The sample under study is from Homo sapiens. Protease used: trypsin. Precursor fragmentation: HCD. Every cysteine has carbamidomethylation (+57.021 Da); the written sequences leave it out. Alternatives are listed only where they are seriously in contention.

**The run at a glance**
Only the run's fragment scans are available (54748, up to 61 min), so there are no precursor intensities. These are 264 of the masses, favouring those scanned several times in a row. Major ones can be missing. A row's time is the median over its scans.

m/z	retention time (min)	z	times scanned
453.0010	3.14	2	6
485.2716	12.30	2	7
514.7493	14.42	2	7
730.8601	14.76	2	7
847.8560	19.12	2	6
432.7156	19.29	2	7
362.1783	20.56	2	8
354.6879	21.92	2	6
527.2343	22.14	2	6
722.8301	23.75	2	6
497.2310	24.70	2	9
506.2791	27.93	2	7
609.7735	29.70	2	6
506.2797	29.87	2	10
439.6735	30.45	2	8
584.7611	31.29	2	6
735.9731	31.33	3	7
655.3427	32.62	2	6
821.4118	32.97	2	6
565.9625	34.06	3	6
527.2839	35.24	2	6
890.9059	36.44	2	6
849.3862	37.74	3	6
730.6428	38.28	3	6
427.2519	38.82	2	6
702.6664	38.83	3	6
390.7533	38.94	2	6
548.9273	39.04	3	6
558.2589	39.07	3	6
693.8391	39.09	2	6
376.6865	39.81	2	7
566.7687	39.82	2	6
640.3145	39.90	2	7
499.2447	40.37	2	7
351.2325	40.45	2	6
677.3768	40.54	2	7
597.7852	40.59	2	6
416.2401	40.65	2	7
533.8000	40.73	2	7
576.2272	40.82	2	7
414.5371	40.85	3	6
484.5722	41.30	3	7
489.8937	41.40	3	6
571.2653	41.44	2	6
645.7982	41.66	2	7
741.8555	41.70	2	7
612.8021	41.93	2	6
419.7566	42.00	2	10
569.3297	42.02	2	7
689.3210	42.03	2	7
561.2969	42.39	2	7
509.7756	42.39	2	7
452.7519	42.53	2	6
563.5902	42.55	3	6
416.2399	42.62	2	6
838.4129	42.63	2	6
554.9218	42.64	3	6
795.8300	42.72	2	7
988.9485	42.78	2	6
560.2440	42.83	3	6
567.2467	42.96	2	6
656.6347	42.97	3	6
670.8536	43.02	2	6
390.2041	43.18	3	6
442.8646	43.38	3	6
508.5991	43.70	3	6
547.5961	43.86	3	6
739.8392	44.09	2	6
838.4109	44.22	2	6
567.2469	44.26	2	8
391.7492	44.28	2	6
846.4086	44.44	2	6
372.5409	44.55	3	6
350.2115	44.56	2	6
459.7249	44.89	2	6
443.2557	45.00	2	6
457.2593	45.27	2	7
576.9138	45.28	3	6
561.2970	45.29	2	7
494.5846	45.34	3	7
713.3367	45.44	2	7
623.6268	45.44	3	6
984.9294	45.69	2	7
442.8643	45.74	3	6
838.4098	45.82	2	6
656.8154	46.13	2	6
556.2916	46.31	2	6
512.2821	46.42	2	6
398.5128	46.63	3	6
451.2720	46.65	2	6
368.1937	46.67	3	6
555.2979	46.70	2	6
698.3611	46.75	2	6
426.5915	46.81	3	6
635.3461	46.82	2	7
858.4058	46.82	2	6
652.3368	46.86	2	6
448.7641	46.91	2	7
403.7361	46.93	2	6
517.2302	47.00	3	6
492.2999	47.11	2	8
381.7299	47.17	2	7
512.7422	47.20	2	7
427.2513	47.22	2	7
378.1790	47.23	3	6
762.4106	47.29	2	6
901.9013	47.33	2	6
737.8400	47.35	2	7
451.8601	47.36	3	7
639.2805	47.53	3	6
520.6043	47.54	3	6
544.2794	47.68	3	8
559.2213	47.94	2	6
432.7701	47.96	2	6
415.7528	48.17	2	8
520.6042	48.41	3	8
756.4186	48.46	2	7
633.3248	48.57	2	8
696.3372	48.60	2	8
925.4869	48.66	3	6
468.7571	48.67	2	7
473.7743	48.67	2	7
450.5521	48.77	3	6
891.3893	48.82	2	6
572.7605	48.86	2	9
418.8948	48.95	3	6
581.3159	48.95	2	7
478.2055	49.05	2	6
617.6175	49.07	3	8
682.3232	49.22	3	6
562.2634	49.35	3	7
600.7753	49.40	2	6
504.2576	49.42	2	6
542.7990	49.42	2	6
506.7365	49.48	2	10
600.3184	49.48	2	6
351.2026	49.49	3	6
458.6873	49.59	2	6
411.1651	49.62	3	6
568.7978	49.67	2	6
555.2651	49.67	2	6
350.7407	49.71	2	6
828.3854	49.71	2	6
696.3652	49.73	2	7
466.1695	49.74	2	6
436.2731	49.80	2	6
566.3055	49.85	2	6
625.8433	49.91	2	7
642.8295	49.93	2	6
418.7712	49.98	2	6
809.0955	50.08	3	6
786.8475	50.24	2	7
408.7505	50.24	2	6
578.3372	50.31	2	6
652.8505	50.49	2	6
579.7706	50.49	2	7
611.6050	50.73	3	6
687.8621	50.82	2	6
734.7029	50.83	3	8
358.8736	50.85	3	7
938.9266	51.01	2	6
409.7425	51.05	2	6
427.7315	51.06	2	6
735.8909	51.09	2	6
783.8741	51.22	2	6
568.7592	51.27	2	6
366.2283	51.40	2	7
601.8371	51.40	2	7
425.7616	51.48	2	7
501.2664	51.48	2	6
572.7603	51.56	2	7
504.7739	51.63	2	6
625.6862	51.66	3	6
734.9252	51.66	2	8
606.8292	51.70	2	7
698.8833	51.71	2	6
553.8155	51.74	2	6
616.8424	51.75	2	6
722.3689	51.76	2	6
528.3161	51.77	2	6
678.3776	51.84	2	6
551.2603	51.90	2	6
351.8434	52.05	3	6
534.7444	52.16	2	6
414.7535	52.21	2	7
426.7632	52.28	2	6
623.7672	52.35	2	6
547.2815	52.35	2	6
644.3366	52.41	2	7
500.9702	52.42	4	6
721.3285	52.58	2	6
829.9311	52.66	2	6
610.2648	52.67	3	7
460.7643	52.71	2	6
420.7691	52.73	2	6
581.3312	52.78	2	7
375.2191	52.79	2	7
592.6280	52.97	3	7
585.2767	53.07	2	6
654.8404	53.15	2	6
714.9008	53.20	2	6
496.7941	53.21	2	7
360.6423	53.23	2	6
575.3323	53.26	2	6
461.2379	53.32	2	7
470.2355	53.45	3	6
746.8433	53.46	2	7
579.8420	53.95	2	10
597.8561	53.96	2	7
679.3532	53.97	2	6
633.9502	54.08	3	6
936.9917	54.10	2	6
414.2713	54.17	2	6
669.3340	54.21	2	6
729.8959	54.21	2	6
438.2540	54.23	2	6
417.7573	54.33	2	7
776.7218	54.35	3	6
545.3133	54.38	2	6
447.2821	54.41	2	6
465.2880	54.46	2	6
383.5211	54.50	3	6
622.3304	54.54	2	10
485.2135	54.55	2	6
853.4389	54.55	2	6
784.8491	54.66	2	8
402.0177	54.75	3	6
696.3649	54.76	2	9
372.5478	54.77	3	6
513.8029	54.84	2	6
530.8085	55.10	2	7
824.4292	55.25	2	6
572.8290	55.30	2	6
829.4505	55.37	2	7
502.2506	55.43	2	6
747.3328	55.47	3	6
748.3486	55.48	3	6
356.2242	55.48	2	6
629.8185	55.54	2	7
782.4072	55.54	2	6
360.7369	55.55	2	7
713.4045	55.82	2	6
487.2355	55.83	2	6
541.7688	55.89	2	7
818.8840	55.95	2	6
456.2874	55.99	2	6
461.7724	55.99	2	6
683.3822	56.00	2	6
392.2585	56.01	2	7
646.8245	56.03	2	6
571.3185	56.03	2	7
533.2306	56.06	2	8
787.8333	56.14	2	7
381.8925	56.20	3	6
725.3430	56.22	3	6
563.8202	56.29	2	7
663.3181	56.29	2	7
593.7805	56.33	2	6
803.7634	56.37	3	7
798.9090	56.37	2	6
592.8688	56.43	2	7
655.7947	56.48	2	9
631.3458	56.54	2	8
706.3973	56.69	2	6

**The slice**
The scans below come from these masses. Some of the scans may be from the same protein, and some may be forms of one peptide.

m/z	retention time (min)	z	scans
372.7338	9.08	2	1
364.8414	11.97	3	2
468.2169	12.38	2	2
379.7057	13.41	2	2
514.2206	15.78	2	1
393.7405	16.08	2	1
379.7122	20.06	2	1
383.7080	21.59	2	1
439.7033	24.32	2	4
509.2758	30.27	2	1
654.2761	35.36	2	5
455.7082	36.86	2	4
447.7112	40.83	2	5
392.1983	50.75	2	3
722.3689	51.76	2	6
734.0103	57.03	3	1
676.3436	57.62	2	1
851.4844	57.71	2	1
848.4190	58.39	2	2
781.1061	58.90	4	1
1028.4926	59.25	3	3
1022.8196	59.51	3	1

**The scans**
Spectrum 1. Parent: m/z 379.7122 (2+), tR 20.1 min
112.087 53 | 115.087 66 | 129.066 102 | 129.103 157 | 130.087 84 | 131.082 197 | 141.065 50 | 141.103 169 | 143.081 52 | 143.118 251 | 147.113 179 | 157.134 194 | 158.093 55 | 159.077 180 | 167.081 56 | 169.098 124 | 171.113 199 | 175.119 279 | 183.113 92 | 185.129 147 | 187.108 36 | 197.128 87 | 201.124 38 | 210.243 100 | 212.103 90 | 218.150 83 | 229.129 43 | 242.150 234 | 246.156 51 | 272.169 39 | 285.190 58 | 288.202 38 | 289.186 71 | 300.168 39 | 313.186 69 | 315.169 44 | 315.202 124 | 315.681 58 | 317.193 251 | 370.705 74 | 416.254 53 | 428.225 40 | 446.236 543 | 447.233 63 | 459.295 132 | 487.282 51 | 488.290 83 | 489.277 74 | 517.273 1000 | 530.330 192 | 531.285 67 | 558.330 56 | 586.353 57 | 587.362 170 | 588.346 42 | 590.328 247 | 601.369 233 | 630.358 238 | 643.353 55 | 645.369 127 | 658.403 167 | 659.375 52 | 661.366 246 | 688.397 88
Sequence: GALAEAAR (prob. 0.99)
From: Proline-rich AKT1 substrate 1 (AKT1S1, Q96B36)
Fragment annotation:
175.119: y1
246.156: y2
317.193: y3
446.236: y4
517.273: y5
630.358: y6
315.681: y6++
129.066: b2
242.150: b3
313.186: b4
158.093: y1-NH3
229.129: y2-NH3
300.168: y3-NH3
428.225: y4-H2O
285.190: a4
370.705: parent-H2O++
112.087: Imm-R-NH3
Another precursor seems to contribute: ASAAGLAAK, charge 2, m/z 380.22; its peaks: y1 147.113, b2 159.077, y2 218.150, y3 289.186, y5 459.295, y6 530.330, y7 601.369, y8 688.397

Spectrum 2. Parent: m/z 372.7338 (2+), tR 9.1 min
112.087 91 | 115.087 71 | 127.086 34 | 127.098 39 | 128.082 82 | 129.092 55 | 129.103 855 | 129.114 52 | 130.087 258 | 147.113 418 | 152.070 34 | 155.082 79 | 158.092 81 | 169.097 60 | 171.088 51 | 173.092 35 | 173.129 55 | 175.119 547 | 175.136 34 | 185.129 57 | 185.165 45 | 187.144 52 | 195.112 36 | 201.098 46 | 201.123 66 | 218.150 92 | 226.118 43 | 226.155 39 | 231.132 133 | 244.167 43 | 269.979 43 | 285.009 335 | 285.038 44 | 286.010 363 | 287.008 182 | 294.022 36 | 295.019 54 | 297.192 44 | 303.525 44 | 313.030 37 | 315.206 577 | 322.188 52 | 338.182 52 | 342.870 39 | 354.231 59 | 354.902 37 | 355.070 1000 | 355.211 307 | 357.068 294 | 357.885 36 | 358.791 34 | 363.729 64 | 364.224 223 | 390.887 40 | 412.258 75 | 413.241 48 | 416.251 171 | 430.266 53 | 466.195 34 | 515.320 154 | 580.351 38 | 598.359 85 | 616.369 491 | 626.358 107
Sequence: KTVTPAK (prob. 0.99)
From: Nucleolin (NCL, P19338)
Fragment annotation:
147.113: y1
218.150: y2
315.206: y3
416.251: y4
515.320: y5
616.369: y6
430.266: b4
598.359: b6
129.103: y1-H2O
130.087: y1-NH3
201.123: y2-NH3
297.192: y3-H2O
412.258: b4-H2O
413.241: b4-NH3
580.351: b6-H2O
363.729: parent-H2O++
364.224: parent-NH3++

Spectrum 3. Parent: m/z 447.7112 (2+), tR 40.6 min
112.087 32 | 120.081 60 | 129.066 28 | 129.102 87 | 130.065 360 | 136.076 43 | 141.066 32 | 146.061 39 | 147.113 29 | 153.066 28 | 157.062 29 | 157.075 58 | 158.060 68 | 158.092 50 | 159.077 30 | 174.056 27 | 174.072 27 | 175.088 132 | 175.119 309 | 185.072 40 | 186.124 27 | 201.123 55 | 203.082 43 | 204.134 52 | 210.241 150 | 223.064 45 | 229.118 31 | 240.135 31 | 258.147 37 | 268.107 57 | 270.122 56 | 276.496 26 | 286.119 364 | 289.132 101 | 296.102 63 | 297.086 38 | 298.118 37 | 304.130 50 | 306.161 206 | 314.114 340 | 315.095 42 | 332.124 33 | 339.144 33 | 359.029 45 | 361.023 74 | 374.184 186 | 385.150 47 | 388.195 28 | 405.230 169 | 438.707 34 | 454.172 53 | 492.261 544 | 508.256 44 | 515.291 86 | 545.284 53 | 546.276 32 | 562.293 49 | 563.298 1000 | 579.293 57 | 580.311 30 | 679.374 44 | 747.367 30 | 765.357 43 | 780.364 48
Sequence: EWSSVMR (prob. 0.99)
From: Insulin-induced gene 2 protein (INSIG2, Q9Y5U4)
Fragment annotation:
175.119: y1
306.161: y2
405.230: y3
492.261: y4
579.293: y5
158.092: y1-NH3
289.132: y2-NH3
747.367: y6-H2O
374.184: y6-H2O++
298.118: b2-H2O
385.150: b3-H2O
438.707: parent-H2O++
112.087: Imm-R-NH3

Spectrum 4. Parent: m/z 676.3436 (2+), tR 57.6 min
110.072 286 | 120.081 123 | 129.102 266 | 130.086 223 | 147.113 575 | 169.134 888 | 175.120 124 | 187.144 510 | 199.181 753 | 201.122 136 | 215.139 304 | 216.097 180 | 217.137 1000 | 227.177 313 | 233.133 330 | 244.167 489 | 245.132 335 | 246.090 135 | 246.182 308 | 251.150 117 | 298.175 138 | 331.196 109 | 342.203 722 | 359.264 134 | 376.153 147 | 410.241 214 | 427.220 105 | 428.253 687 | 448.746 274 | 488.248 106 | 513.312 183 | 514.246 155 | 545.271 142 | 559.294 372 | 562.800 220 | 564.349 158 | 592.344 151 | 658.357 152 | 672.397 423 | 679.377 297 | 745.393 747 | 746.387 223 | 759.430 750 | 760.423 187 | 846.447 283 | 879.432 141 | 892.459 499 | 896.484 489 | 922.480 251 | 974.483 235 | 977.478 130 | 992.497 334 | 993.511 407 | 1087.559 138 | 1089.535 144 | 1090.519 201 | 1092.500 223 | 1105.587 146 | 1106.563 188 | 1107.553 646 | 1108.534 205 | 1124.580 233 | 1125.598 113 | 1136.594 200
Sequence: IMNTFSVMPSPK (prob. 0.99)
From: Tubulin beta-2A chain (TUBB2A, Q13885) (or a close relative)
Fragment annotation:
147.113: y1
244.167: y2
331.196: y3
428.253: y4
559.294: y5
658.357: y6
745.393: y7
892.459: y8
993.511: y9
1107.553: y10
245.132: b2
1108.534: b10
129.102: y1-H2O
130.086: y1-NH3
410.241: y4-H2O
488.248: y9-H2O++
1089.535: y10-H2O
545.271: y10-H2O++
1090.519: b10-H2O
217.137: a2
120.081: Imm-F

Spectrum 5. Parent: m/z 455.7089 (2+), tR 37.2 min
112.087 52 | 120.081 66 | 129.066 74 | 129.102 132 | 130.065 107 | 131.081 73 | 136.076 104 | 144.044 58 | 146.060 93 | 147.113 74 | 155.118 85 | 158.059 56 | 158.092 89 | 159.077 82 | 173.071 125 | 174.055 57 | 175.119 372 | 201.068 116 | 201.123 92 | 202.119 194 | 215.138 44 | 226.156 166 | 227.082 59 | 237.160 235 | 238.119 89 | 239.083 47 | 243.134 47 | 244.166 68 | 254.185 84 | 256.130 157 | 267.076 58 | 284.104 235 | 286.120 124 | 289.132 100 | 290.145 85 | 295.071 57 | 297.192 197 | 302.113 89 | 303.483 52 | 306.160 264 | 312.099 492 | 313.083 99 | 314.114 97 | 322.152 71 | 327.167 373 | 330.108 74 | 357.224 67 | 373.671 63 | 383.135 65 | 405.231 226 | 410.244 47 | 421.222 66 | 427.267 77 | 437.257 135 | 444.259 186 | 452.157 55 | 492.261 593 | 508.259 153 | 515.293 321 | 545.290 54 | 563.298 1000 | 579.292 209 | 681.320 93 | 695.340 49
Against scan 3, this peptide measures about 16.00 Da heavier. Shared peaks include that scan's y1, y2, y3, y4 and y5.
Sequence: EW(+15.99)SSVMR (prob. 0.98)
From: Insulin-induced gene 2 protein (INSIG2, Q9Y5U4)
Fragment annotation:
175.119: y1
306.160: y2
405.231: y3
492.261: y4
579.292: y5
158.092: y1-NH3
289.132: y2-NH3
238.119: y4-NH3++
314.114: b2-H2O
112.087: Imm-R-NH3

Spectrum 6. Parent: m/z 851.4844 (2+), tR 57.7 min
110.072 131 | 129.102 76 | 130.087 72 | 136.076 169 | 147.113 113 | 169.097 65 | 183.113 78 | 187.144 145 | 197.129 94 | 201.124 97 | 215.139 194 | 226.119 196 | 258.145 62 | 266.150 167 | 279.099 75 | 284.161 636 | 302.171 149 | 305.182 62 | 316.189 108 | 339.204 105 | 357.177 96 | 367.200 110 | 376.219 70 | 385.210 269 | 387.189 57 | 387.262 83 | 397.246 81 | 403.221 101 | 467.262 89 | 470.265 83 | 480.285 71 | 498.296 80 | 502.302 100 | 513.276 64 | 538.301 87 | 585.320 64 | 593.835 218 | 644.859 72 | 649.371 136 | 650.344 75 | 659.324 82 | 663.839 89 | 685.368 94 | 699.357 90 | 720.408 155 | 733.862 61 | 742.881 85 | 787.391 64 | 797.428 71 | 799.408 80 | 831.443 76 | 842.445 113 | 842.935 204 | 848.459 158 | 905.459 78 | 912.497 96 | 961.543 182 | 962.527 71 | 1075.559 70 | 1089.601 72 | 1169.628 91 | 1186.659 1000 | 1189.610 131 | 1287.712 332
Sequence: ISTITPQIQAFNLQK (prob. 0.99)
From: Cell division cycle protein 27 homolog (CDC27, P30260)
Fragment annotation:
147.113: y1
502.302: y4
649.371: y5
720.408: y6
848.459: y7
961.543: y8
1089.601: y9
1186.659: y10
593.835: y10++
1287.712: y11
201.124: b2
302.171: b3
129.102: y1-H2O
130.087: y1-NH3
258.145: y2-NH3
831.443: y7-NH3
1169.628: y10-NH3
585.320: y10-NH3++
183.113: b2-H2O
284.161: b3-H2O
397.246: b4-H2O
498.296: b5-H2O
187.144: TI-CO internal
197.129: TI-H2O internal
215.139: TI internal
226.119: PQ internal
316.189: TIT internal
339.204: PQI internal
403.221: STIT internal
467.262: PQIQ internal
538.301: PQIQA internal
685.368: PQIQAF internal

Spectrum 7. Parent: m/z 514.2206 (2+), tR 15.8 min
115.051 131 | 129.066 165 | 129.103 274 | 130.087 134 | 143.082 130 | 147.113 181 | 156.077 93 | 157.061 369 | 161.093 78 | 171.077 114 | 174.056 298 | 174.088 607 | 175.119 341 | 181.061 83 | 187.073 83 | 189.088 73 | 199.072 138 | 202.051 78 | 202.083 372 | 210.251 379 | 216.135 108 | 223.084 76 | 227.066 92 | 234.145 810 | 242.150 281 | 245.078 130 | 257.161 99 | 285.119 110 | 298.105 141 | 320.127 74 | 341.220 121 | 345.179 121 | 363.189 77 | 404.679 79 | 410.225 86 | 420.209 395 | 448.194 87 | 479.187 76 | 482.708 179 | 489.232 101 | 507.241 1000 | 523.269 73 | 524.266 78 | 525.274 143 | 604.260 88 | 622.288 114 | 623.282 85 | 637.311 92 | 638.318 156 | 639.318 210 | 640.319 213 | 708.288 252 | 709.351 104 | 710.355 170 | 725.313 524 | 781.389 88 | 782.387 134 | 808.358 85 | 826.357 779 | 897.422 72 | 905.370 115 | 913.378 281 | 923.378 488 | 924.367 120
Sequence: NSTW(+31.99)SGESK (prob. 0.90)
From: Nucleolin (NCL, P19338)
Fragment annotation:
147.113: y1
234.145: y2
363.189: y3
420.209: y4
507.241: y5
725.313: y6
826.357: y7
202.083: b2
129.103: y1-H2O
130.087: y1-NH3
216.135: y2-H2O
345.179: y3-H2O
489.232: y5-H2O
708.288: y6-NH3
404.679: y7-H2O++
448.194: y8-H2O++
285.119: b3-H2O
174.088: a2
161.093: ST-CO internal
171.077: ST-H2O internal
187.073: GE internal
189.088: ST internal
320.127: TW(+31.99) internal

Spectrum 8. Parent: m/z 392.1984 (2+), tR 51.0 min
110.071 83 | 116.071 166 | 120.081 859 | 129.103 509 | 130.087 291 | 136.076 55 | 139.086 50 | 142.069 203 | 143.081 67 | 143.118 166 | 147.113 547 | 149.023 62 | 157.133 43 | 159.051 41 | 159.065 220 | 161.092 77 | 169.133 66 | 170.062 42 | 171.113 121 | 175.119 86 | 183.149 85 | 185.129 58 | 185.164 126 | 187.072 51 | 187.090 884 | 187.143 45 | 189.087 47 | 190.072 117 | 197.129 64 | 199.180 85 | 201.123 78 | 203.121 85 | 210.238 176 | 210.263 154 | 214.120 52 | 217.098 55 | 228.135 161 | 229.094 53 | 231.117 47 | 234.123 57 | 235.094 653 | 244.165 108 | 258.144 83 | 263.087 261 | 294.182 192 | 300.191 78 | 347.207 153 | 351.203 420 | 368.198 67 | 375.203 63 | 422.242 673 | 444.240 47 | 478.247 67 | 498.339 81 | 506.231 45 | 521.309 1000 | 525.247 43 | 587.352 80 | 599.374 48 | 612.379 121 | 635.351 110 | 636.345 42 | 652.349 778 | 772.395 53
Sequence: MMVAGFK (prob. 0.99)
From: Heterogeneous nuclear ribonucleoprotein U (HNRNPU, Q00839)
Fragment annotation:
147.113: y1
294.182: y2
351.203: y3
422.242: y4
521.309: y5
652.349: y6
263.087: b2
129.103: y1-H2O
130.087: y1-NH3
235.094: a2
143.118: VA-CO internal
171.113: VA internal
203.121: MV-CO internal
228.135: VAG internal
231.117: MV internal
375.203: VAGF internal
120.081: Imm-F

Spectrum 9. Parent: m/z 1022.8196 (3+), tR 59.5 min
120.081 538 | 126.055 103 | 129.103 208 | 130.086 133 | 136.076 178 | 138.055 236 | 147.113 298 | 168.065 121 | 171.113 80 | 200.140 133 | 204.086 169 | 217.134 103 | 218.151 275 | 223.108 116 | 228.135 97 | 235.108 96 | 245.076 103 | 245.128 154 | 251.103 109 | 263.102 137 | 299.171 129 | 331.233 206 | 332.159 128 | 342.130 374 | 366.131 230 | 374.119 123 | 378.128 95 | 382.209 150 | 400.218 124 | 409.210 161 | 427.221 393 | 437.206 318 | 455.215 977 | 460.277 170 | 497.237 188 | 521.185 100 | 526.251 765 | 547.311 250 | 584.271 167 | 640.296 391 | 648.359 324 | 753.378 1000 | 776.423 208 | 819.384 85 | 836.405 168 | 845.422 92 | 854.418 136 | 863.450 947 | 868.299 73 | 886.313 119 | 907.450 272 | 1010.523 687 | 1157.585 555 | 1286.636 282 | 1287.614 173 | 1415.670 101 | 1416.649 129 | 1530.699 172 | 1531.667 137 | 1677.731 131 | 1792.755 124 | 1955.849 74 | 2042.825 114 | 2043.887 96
Sequence: (-17.03)-QETLANITAVSYDFDEEFFSQTSELAK (prob. 0.90)
From: Death-associated protein kinase 2 (DAPK2, Q9UIK4)
Fragment annotation:
147.113: y1
218.151: y2
331.233: y3
460.277: y4
547.311: y5
648.359: y6
776.423: y7
863.450: y8
1010.523: y9
1157.585: y10
1286.636: y11
1415.670: y12
1530.699: y13
1955.849: y16
342.130: b3
455.215: b4
526.251: b5
640.296: b6
753.378: b7
129.103: y1-H2O
130.086: y1-NH3
200.140: y2-H2O
437.206: b4-H2O
907.450: b9-H2O
427.221: a4
171.113: AV internal
223.108: SY-CO internal
228.135: NI internal
235.108: FS internal
245.076: DE internal
251.103: SY internal
263.102: DF internal
299.171: LAN internal
366.131: SYD internal
374.119: DEE internal
378.128: DFD internal
400.218: TLAN internal
521.185: FDEE internal
120.081: Imm-F
136.076: Imm-Y

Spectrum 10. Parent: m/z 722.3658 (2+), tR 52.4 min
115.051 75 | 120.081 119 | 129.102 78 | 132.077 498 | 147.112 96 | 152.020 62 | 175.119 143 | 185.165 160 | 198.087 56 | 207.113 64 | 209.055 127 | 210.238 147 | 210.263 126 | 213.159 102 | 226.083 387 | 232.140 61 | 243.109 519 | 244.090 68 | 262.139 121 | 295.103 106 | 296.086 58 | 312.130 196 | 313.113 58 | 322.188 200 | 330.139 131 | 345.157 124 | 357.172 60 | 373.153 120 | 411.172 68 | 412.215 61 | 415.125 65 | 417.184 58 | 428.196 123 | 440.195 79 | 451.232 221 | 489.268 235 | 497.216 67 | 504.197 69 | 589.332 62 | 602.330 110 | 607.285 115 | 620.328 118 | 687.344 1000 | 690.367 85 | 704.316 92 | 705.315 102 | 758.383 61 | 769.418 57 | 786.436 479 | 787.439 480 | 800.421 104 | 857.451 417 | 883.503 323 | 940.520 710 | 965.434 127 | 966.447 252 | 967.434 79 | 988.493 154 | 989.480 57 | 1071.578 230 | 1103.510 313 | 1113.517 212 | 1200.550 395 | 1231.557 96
Sequence: VLQDMGLPTGAEGR (prob. 0.90)
From: Interleukin enhancer-binding factor 3 (ILF3, Q12906)
Fragment annotation:
175.119: y1
232.140: y2
687.344: y7
800.421: y8
857.451: y9
988.493: y10
1103.510: y11
1231.557: y12
213.159: b2
607.285: y12-H2O++
185.165: a2

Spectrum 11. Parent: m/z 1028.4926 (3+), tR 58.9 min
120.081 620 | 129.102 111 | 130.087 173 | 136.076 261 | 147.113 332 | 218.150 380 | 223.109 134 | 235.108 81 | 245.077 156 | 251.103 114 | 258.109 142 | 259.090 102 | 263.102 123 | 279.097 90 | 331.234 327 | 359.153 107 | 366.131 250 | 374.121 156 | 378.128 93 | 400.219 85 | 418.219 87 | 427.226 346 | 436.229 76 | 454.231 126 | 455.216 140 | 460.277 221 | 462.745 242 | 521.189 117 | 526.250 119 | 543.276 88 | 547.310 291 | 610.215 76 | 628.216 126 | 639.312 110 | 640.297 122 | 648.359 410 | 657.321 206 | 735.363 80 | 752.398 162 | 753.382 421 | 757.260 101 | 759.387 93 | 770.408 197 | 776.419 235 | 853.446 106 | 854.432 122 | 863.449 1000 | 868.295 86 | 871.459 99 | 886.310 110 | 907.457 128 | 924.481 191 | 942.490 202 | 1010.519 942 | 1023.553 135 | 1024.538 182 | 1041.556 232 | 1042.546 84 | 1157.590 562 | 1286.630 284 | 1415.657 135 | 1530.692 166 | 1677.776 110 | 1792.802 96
Relative to scan 9, the neutral mass is about 17.02 Da heavier. Recurring here: scan 9's y6, y7, y8, y9, y10, y11, y12 and y13. Moved by the same mass: that scan's b3 to 359.153, b5 to 543.276, b6 to 657.321, b7 to 770.408.
Sequence: QETLANITAVSYDFDEEFFSQTSELAK (prob. 0.99)
From: Death-associated protein kinase 2 (DAPK2, Q9UIK4)
Fragment annotation:
147.113: y1
218.150: y2
331.234: y3
460.277: y4
547.310: y5
648.359: y6
776.419: y7
863.449: y8
1010.519: y9
1157.590: y10
1286.630: y11
1415.657: y12
1530.692: y13
1677.776: y14
1792.802: y15
258.109: b2
359.153: b3
543.276: b5
657.321: b6
770.408: b7
871.459: b8
942.490: b9
1041.556: b10
129.102: y1-H2O
130.087: y1-NH3
759.387: y7-NH3
454.231: b4-H2O
455.216: b4-NH3
526.250: b5-NH3
639.312: b6-H2O
640.297: b6-NH3
752.398: b7-H2O
753.382: b7-NH3
853.446: b8-H2O
854.432: b8-NH3
924.481: b9-H2O
1023.553: b10-H2O
1024.538: b10-NH3
223.109: SY-CO internal
235.108: FS internal
245.077: DE internal
251.103: SY internal
263.102: DF internal
279.097: YD internal
366.131: SYD internal
374.121: DEE internal
378.128: DFD internal
400.219: TLAN internal
521.189: FDEE internal
120.081: Imm-F
136.076: Imm-Y

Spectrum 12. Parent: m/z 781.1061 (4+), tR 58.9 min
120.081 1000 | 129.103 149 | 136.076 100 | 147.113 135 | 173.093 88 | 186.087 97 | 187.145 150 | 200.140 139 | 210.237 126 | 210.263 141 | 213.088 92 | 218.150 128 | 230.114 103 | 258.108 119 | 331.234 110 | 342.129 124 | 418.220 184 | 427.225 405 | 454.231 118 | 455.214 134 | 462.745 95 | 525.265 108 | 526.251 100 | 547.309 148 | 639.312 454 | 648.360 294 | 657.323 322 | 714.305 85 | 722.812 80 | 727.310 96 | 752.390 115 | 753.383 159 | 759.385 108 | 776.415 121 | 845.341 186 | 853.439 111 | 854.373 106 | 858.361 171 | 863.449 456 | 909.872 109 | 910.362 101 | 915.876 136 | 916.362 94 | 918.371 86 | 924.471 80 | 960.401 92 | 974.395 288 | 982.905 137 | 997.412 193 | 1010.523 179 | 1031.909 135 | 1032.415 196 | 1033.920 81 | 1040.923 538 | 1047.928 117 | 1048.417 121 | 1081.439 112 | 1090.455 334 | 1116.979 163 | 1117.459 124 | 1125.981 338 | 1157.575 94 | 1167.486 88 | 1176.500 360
Compared with scan 11, this peptide measures about 37.94 Da heavier. The peaks in common include scan 11's y2, y3, y5, y6, y7, y8, y9 and y10.
Sequence: QETLANITAVSYDFDEEFFSQTSELAK and a calcium ion in place of two protons (+37.947 Da), position not fixed by the fragments (prob. 0.90)
From: Death-associated protein kinase 2 (DAPK2, Q9UIK4)
Fragment annotation:
147.113: y1
218.150: y2
331.234: y3
547.309: y5
648.360: y6
776.415: y7
863.449: y8
1010.523: y9
1157.575: y10
727.310: y12++
858.361: y14++
915.876: y15++
997.412: y16++
1040.923: y17++
1090.455: y18++
1125.981: y19++
1176.500: y20++
258.108: b2
657.323: b6
129.103: y1-H2O
200.140: y2-H2O
759.385: y7-NH3
1031.909: y17-H2O++
1032.415: y17-NH3++
1081.439: y18-H2O++
1116.979: y19-H2O++
1117.459: y19-NH3++
1167.486: y20-H2O++
342.129: b3-NH3
454.231: b4-H2O
455.214: b4-NH3
525.265: b5-H2O
526.251: b5-NH3
639.312: b6-H2O
752.390: b7-H2O
753.383: b7-NH3
853.439: b8-H2O
924.471: b9-H2O
230.114: a2
173.093: TA internal
186.087: AN internal
120.081: Imm-F
136.076: Imm-Y

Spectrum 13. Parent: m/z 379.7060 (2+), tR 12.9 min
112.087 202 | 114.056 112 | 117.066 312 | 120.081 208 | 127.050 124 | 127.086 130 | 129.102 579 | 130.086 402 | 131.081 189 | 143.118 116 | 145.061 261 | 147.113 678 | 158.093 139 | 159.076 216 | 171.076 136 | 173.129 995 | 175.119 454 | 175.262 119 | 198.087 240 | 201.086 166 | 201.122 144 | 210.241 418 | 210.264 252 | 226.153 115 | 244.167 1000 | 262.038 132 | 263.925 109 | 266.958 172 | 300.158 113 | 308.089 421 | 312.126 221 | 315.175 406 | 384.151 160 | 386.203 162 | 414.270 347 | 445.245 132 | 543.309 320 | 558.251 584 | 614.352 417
Sequence: GSAEVAPK (prob. 0.98)
From: MAP7 domain-containing protein 3 (MAP7D3, Q8IWC1)
Fragment annotation:
147.113: y1
244.167: y2
414.270: y4
543.309: y5
614.352: y6
145.061: b2
129.102: y1-H2O
130.086: y1-NH3
226.153: y2-H2O
127.050: b2-H2O
198.087: b3-H2O
117.066: a2
300.158: AEV internal

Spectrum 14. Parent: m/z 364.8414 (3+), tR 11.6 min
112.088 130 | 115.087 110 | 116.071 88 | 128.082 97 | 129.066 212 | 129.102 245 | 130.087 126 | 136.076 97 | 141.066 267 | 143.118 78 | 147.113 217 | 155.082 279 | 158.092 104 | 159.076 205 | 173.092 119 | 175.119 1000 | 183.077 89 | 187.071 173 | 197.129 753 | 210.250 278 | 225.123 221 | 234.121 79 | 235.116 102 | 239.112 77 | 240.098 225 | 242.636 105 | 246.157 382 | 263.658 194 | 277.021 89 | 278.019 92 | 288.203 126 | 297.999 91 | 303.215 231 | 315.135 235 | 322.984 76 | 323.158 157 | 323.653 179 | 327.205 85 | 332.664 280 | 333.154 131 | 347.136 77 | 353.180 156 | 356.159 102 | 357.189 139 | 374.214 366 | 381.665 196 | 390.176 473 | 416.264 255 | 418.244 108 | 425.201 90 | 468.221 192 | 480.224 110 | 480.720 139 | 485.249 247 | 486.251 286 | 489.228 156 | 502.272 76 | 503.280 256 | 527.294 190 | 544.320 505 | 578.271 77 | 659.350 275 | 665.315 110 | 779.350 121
Sequence: EALNSCN(+0.98)KR (prob. 0.99)
From: Nucleolin (NCL, P19338)
Fragment annotation:
175.119: y1
303.215: y2
418.244: y3
578.271: y4
665.315: y5
333.154: y5++
779.350: y6
390.176: y6++
158.092: y1-NH3
381.665: y6-NH3++
183.077: b2-H2O
173.092: a2
112.088: Imm-R-NH3

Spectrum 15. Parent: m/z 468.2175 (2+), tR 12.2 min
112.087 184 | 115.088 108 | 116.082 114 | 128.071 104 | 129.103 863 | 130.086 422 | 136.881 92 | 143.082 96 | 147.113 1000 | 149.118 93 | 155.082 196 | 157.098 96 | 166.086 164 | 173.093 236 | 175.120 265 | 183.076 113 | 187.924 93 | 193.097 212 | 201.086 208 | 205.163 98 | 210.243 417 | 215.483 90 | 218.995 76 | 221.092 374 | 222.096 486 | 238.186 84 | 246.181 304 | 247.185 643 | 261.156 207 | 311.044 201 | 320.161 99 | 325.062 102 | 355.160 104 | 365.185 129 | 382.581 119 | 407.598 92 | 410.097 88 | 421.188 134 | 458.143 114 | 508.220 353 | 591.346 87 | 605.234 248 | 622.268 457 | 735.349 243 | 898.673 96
Relative to scan 14, the neutral mass is about 157.08 Da lighter. Shifted by that mass: that scan's y3 to 261.156 (y2 here), y4 to 421.188 (y3 here), y5 to 508.220 (y4 here), y6 to 622.268 (y5 here).
Sequence: EALNSCNK (prob. 0.99)
From: Nucleolin (NCL, P19338)
Fragment annotation:
147.113: y1
261.156: y2
421.188: y3
508.220: y4
622.268: y5
735.349: y6
201.086: b2
129.103: y1-H2O
130.086: y1-NH3
605.234: y5-NH3
183.076: b2-H2O
173.093: a2

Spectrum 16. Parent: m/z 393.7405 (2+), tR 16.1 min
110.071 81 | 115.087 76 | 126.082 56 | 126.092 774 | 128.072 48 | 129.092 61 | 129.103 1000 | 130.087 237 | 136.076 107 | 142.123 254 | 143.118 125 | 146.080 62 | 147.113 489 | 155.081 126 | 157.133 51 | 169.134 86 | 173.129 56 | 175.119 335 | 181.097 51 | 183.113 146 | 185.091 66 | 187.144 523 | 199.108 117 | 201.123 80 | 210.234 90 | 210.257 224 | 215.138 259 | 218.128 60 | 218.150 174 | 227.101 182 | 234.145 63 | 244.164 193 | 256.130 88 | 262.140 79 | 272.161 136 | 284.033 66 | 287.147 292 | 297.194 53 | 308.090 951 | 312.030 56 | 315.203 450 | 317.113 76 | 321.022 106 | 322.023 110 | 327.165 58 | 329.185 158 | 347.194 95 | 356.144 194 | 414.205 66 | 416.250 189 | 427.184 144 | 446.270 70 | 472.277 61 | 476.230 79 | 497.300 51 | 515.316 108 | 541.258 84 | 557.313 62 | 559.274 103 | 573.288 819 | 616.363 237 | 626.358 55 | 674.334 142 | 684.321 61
Compared with scan 2, this peptide measures about 42.01 Da heavier. Shared peaks include scan 2's y1, y2, y3, y4, y5 and y6. Shifted by that mass: that scan's b4 to 472.277.
Sequence: (+42.01)-KTVTPAK (prob. 0.75); or K(+42.01)TVTPAK (prob. 0.15)
From: Nucleolin (NCL, P19338)
Fragment annotation, assuming the first:
147.113: y1
218.150: y2
315.203: y3
416.250: y4
515.316: y5
616.363: y6
272.161: b2
472.277: b4
129.103: y1-H2O
130.087: y1-NH3
201.123: y2-NH3
297.194: y3-H2O
143.118: a1
244.164: a2

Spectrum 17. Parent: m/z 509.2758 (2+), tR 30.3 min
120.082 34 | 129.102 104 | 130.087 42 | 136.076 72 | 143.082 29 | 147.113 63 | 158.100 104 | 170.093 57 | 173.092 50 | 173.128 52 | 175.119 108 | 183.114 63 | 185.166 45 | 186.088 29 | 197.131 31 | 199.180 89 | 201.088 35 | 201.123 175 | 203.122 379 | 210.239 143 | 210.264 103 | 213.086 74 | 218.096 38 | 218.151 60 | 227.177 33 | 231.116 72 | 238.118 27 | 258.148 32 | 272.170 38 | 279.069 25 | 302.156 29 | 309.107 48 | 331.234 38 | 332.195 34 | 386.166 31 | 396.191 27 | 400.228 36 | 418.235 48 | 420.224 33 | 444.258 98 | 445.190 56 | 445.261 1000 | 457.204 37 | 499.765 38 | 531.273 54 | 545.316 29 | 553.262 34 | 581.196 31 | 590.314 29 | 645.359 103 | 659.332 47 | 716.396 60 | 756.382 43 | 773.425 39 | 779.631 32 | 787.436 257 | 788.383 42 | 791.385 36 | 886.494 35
Sequence: MVAAANEIAK (prob. 0.99)
From: MAP7 domain-containing protein 3 (MAP7D3, Q8IWC1)
Fragment annotation:
147.113: y1
218.151: y2
331.234: y3
645.359: y6
716.396: y7
787.436: y8
886.494: y9
231.116: b2
302.156: b3
129.102: y1-H2O
130.087: y1-NH3
201.123: y2-NH3
203.122: a2
386.166: AANE internal

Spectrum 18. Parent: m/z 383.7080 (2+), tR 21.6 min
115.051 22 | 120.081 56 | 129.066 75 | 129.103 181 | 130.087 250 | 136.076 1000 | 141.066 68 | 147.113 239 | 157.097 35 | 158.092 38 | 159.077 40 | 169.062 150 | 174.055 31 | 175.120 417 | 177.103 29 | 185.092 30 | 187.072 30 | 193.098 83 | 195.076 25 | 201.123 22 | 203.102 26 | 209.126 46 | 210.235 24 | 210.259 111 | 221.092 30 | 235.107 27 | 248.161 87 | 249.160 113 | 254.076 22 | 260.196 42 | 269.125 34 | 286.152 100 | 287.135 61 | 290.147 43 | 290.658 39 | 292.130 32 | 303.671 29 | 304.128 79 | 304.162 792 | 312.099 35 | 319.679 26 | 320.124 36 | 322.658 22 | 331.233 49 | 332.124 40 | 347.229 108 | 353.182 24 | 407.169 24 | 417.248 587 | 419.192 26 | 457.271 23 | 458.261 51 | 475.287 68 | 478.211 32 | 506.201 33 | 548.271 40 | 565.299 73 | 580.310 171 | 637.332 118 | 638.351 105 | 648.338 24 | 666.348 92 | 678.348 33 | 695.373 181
Sequence: AGYQSLK (prob. 0.99)
From: Poly [ADP-ribose] polymerase 2 (PARP2, Q9UGN5)
Fragment annotation:
147.113: y1
260.196: y2
347.229: y3
475.287: y4
638.351: y5
319.679: y5++
695.373: y6
129.066: b2
292.130: b3
129.103: y1-H2O
130.087: y1-NH3
458.261: y4-NH3
678.348: y6-NH3
136.076: Imm-Y

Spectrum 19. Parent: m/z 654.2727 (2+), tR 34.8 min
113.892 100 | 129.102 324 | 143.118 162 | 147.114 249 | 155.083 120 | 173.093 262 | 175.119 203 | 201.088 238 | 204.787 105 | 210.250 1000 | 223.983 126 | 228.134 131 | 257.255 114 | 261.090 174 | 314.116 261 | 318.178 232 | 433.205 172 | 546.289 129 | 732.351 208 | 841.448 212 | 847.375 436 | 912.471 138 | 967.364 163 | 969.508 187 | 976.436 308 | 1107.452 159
Sequence: EAMEDGEIDGNK (prob. 0.99)
From: Nucleolin (NCL, P19338)
Fragment annotation:
147.114: y1
318.178: y3
433.205: y4
546.289: y5
732.351: y7
847.375: y8
976.436: y9
1107.452: y10
201.088: b2
129.102: y1-H2O
314.116: b3-H2O
173.093: a2
261.090: ME internal

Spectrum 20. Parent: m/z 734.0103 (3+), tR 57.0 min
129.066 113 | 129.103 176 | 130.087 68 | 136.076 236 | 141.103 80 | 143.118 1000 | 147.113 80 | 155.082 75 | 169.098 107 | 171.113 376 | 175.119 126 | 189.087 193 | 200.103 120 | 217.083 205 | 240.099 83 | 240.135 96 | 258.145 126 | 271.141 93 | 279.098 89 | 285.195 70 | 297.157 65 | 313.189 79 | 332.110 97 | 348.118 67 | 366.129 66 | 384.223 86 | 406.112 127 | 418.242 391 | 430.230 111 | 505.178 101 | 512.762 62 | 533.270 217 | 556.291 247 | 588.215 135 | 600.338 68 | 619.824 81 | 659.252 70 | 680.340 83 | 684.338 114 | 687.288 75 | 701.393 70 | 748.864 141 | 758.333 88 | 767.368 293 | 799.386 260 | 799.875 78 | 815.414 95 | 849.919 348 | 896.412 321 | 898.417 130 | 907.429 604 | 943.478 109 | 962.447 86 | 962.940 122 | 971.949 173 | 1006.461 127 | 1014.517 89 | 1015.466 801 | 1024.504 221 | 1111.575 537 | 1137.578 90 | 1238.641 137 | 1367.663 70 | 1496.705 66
Sequence: GLSEDTTEETLKESFDGSVR (prob. 0.90)
From: Nucleolin (NCL, P19338)
Fragment annotation:
175.119: y1
418.242: y4
533.270: y5
680.340: y6
767.368: y7
896.412: y8
1024.504: y9
512.762: y9++
1137.578: y10
1238.641: y11
619.824: y11++
1367.663: y12
684.338: y12++
1496.705: y13
748.864: y13++
799.386: y14++
849.919: y15++
907.429: y16++
971.949: y17++
1015.466: y18++
171.113: b2
258.145: b3
898.417: y16-H2O++
962.940: y17-H2O++
1006.461: y18-H2O++
240.135: b3-H2O
143.118: a2
189.087: SE-CO internal
217.083: SE internal
332.110: SED internal

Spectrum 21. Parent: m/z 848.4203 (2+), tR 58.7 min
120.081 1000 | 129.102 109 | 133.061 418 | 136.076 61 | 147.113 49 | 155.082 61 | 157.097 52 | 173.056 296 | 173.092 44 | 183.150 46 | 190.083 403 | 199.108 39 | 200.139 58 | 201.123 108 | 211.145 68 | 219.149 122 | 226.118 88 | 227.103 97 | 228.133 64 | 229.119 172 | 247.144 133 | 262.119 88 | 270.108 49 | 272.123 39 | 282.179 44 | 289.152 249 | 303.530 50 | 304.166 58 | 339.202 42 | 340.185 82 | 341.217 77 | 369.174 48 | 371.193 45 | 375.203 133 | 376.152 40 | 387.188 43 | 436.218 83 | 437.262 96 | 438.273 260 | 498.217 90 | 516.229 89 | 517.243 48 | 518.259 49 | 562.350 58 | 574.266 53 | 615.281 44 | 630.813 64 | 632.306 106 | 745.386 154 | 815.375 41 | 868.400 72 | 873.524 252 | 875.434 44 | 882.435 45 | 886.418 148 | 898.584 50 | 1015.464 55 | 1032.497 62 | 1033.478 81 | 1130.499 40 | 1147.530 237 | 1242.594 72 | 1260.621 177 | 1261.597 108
Sequence: VEGTEPTTAFNLFVGN (prob. 0.99)
From: Nucleolin (NCL, P19338)
Fragment annotation:
133.061: y1
190.083: y2
289.152: y3
436.218: y4
229.119: b2
387.188: b4
516.229: b5
815.375: b8
886.418: b9
1033.478: b10
1147.530: b11
1260.621: b12
173.056: y2-NH3
272.123: y3-NH3
369.174: b4-H2O
498.217: b5-H2O
868.400: b9-H2O
1015.464: b10-H2O
1130.499: b11-NH3
1242.594: b12-H2O
201.123: a2
129.102: VG-CO internal
155.082: TA-H2O internal
157.097: VG internal
173.092: TA internal
199.108: PT internal
200.139: NL-CO internal
219.149: FV-CO internal
227.103: EP internal
228.133: NL internal
247.144: FV internal
262.119: FN internal
304.166: FVG internal
371.193: PTTA internal
375.203: FNL internal
518.259: PTTAF internal
632.306: PTTAFN internal
120.081: Imm-F

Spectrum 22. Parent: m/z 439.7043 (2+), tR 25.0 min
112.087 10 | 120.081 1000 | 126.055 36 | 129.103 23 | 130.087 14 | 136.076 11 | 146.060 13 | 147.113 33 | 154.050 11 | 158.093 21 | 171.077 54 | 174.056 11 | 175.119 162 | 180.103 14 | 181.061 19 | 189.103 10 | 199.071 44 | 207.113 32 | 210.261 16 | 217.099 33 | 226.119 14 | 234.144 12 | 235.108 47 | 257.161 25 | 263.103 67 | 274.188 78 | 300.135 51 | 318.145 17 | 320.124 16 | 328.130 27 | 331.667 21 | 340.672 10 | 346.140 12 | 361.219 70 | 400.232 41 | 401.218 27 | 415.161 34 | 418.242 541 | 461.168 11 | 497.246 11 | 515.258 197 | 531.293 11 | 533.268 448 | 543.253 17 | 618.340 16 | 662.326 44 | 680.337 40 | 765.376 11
Against scan 20, the neutral mass is about 1321.62 Da lighter. Recurring here: that scan's y1, y4, y5 and y6.
Sequence: E(-18.01)SFDGSVR (prob. 0.55); or ES(-18.01)FDGSVR (prob. 0.30)
From: Nucleolin (NCL, P19338)
Fragment annotation, assuming the first:
175.119: y1
274.188: y2
361.219: y3
418.242: y4
533.268: y5
680.337: y6
340.672: y6++
199.071: b2
346.140: b3
461.168: b4
158.093: y1-NH3
257.161: y2-NH3
400.232: y4-H2O
401.218: y4-NH3
515.258: y5-H2O
662.326: y6-H2O
331.667: y6-H2O++
181.061: b2-H2O
328.130: b3-H2O
171.077: a2
318.145: a3
207.113: SF-CO internal
217.099: SF-H2O internal
235.108: SF internal
263.103: FD internal
320.124: FDG internal
112.087: Imm-R-NH3
120.081: Imm-F

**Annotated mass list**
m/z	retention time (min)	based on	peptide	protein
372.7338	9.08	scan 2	KTVTPAK	NCL
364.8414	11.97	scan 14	EALNSCN(+0.98)KR	NCL
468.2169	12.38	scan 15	EALNSCNK	NCL
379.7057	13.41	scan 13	GSAEVAPK	MAP7D3
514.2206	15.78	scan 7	NSTW(+31.99)SGESK	NCL
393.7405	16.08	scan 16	(+42.01)-KTVTPAK (site uncertain)	NCL
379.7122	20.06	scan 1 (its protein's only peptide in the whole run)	GALAEAAR	AKT1S1 (rests on one peptide)
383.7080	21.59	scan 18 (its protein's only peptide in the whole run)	AGYQSLK	PARP2 (rests on one peptide)
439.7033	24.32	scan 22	E(-18.01)SFDGSVR (site uncertain)	NCL
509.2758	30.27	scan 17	MVAAANEIAK	MAP7D3
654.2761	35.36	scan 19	EAMEDGEIDGNK	NCL
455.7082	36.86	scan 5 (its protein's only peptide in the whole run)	EW(+15.99)SSVMR	INSIG2 (rests on one peptide)
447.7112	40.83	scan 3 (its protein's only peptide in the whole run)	EWSSVMR	INSIG2 (rests on one peptide)
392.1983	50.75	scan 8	MMVAGFK	HNRNPU
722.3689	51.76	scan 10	VLQDMGLPTGAEGR	ILF3
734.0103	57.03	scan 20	GLSEDTTEETLKESFDGSVR	NCL
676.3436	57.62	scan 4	IMNTFSVMPSPK	TUBB2A (or a close relative)
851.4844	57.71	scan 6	ISTITPQIQAFNLQK	CDC27
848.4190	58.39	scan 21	VEGTEPTTAFNLFVGN	NCL
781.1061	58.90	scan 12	QETLANITAVSYDFDEEFFSQTSELAK with a calcium ion in place of two protons (+37.947 Da) (unlocalised)	DAPK2
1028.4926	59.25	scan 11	QETLANITAVSYDFDEEFFSQTSELAK	DAPK2
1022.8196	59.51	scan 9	(-17.03)-QETLANITAVSYDFDEEFFSQTSELAK	DAPK2

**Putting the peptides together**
- Scans 2, 7, 14, 15, 16, 19, 20, 21 and 22: 8 peptides of Nucleolin (NCL, P19338). These scans cover residues 96-102, 298-313, 478-486, 538-546, 578-597 and 628-639 of its 710 residues.
- Scans 13 and 17: 2 peptides of MAP7 domain-containing protein 3 (MAP7D3, Q8IWC1). These scans cover residues 23-32 and 420-427 of its 876 residues.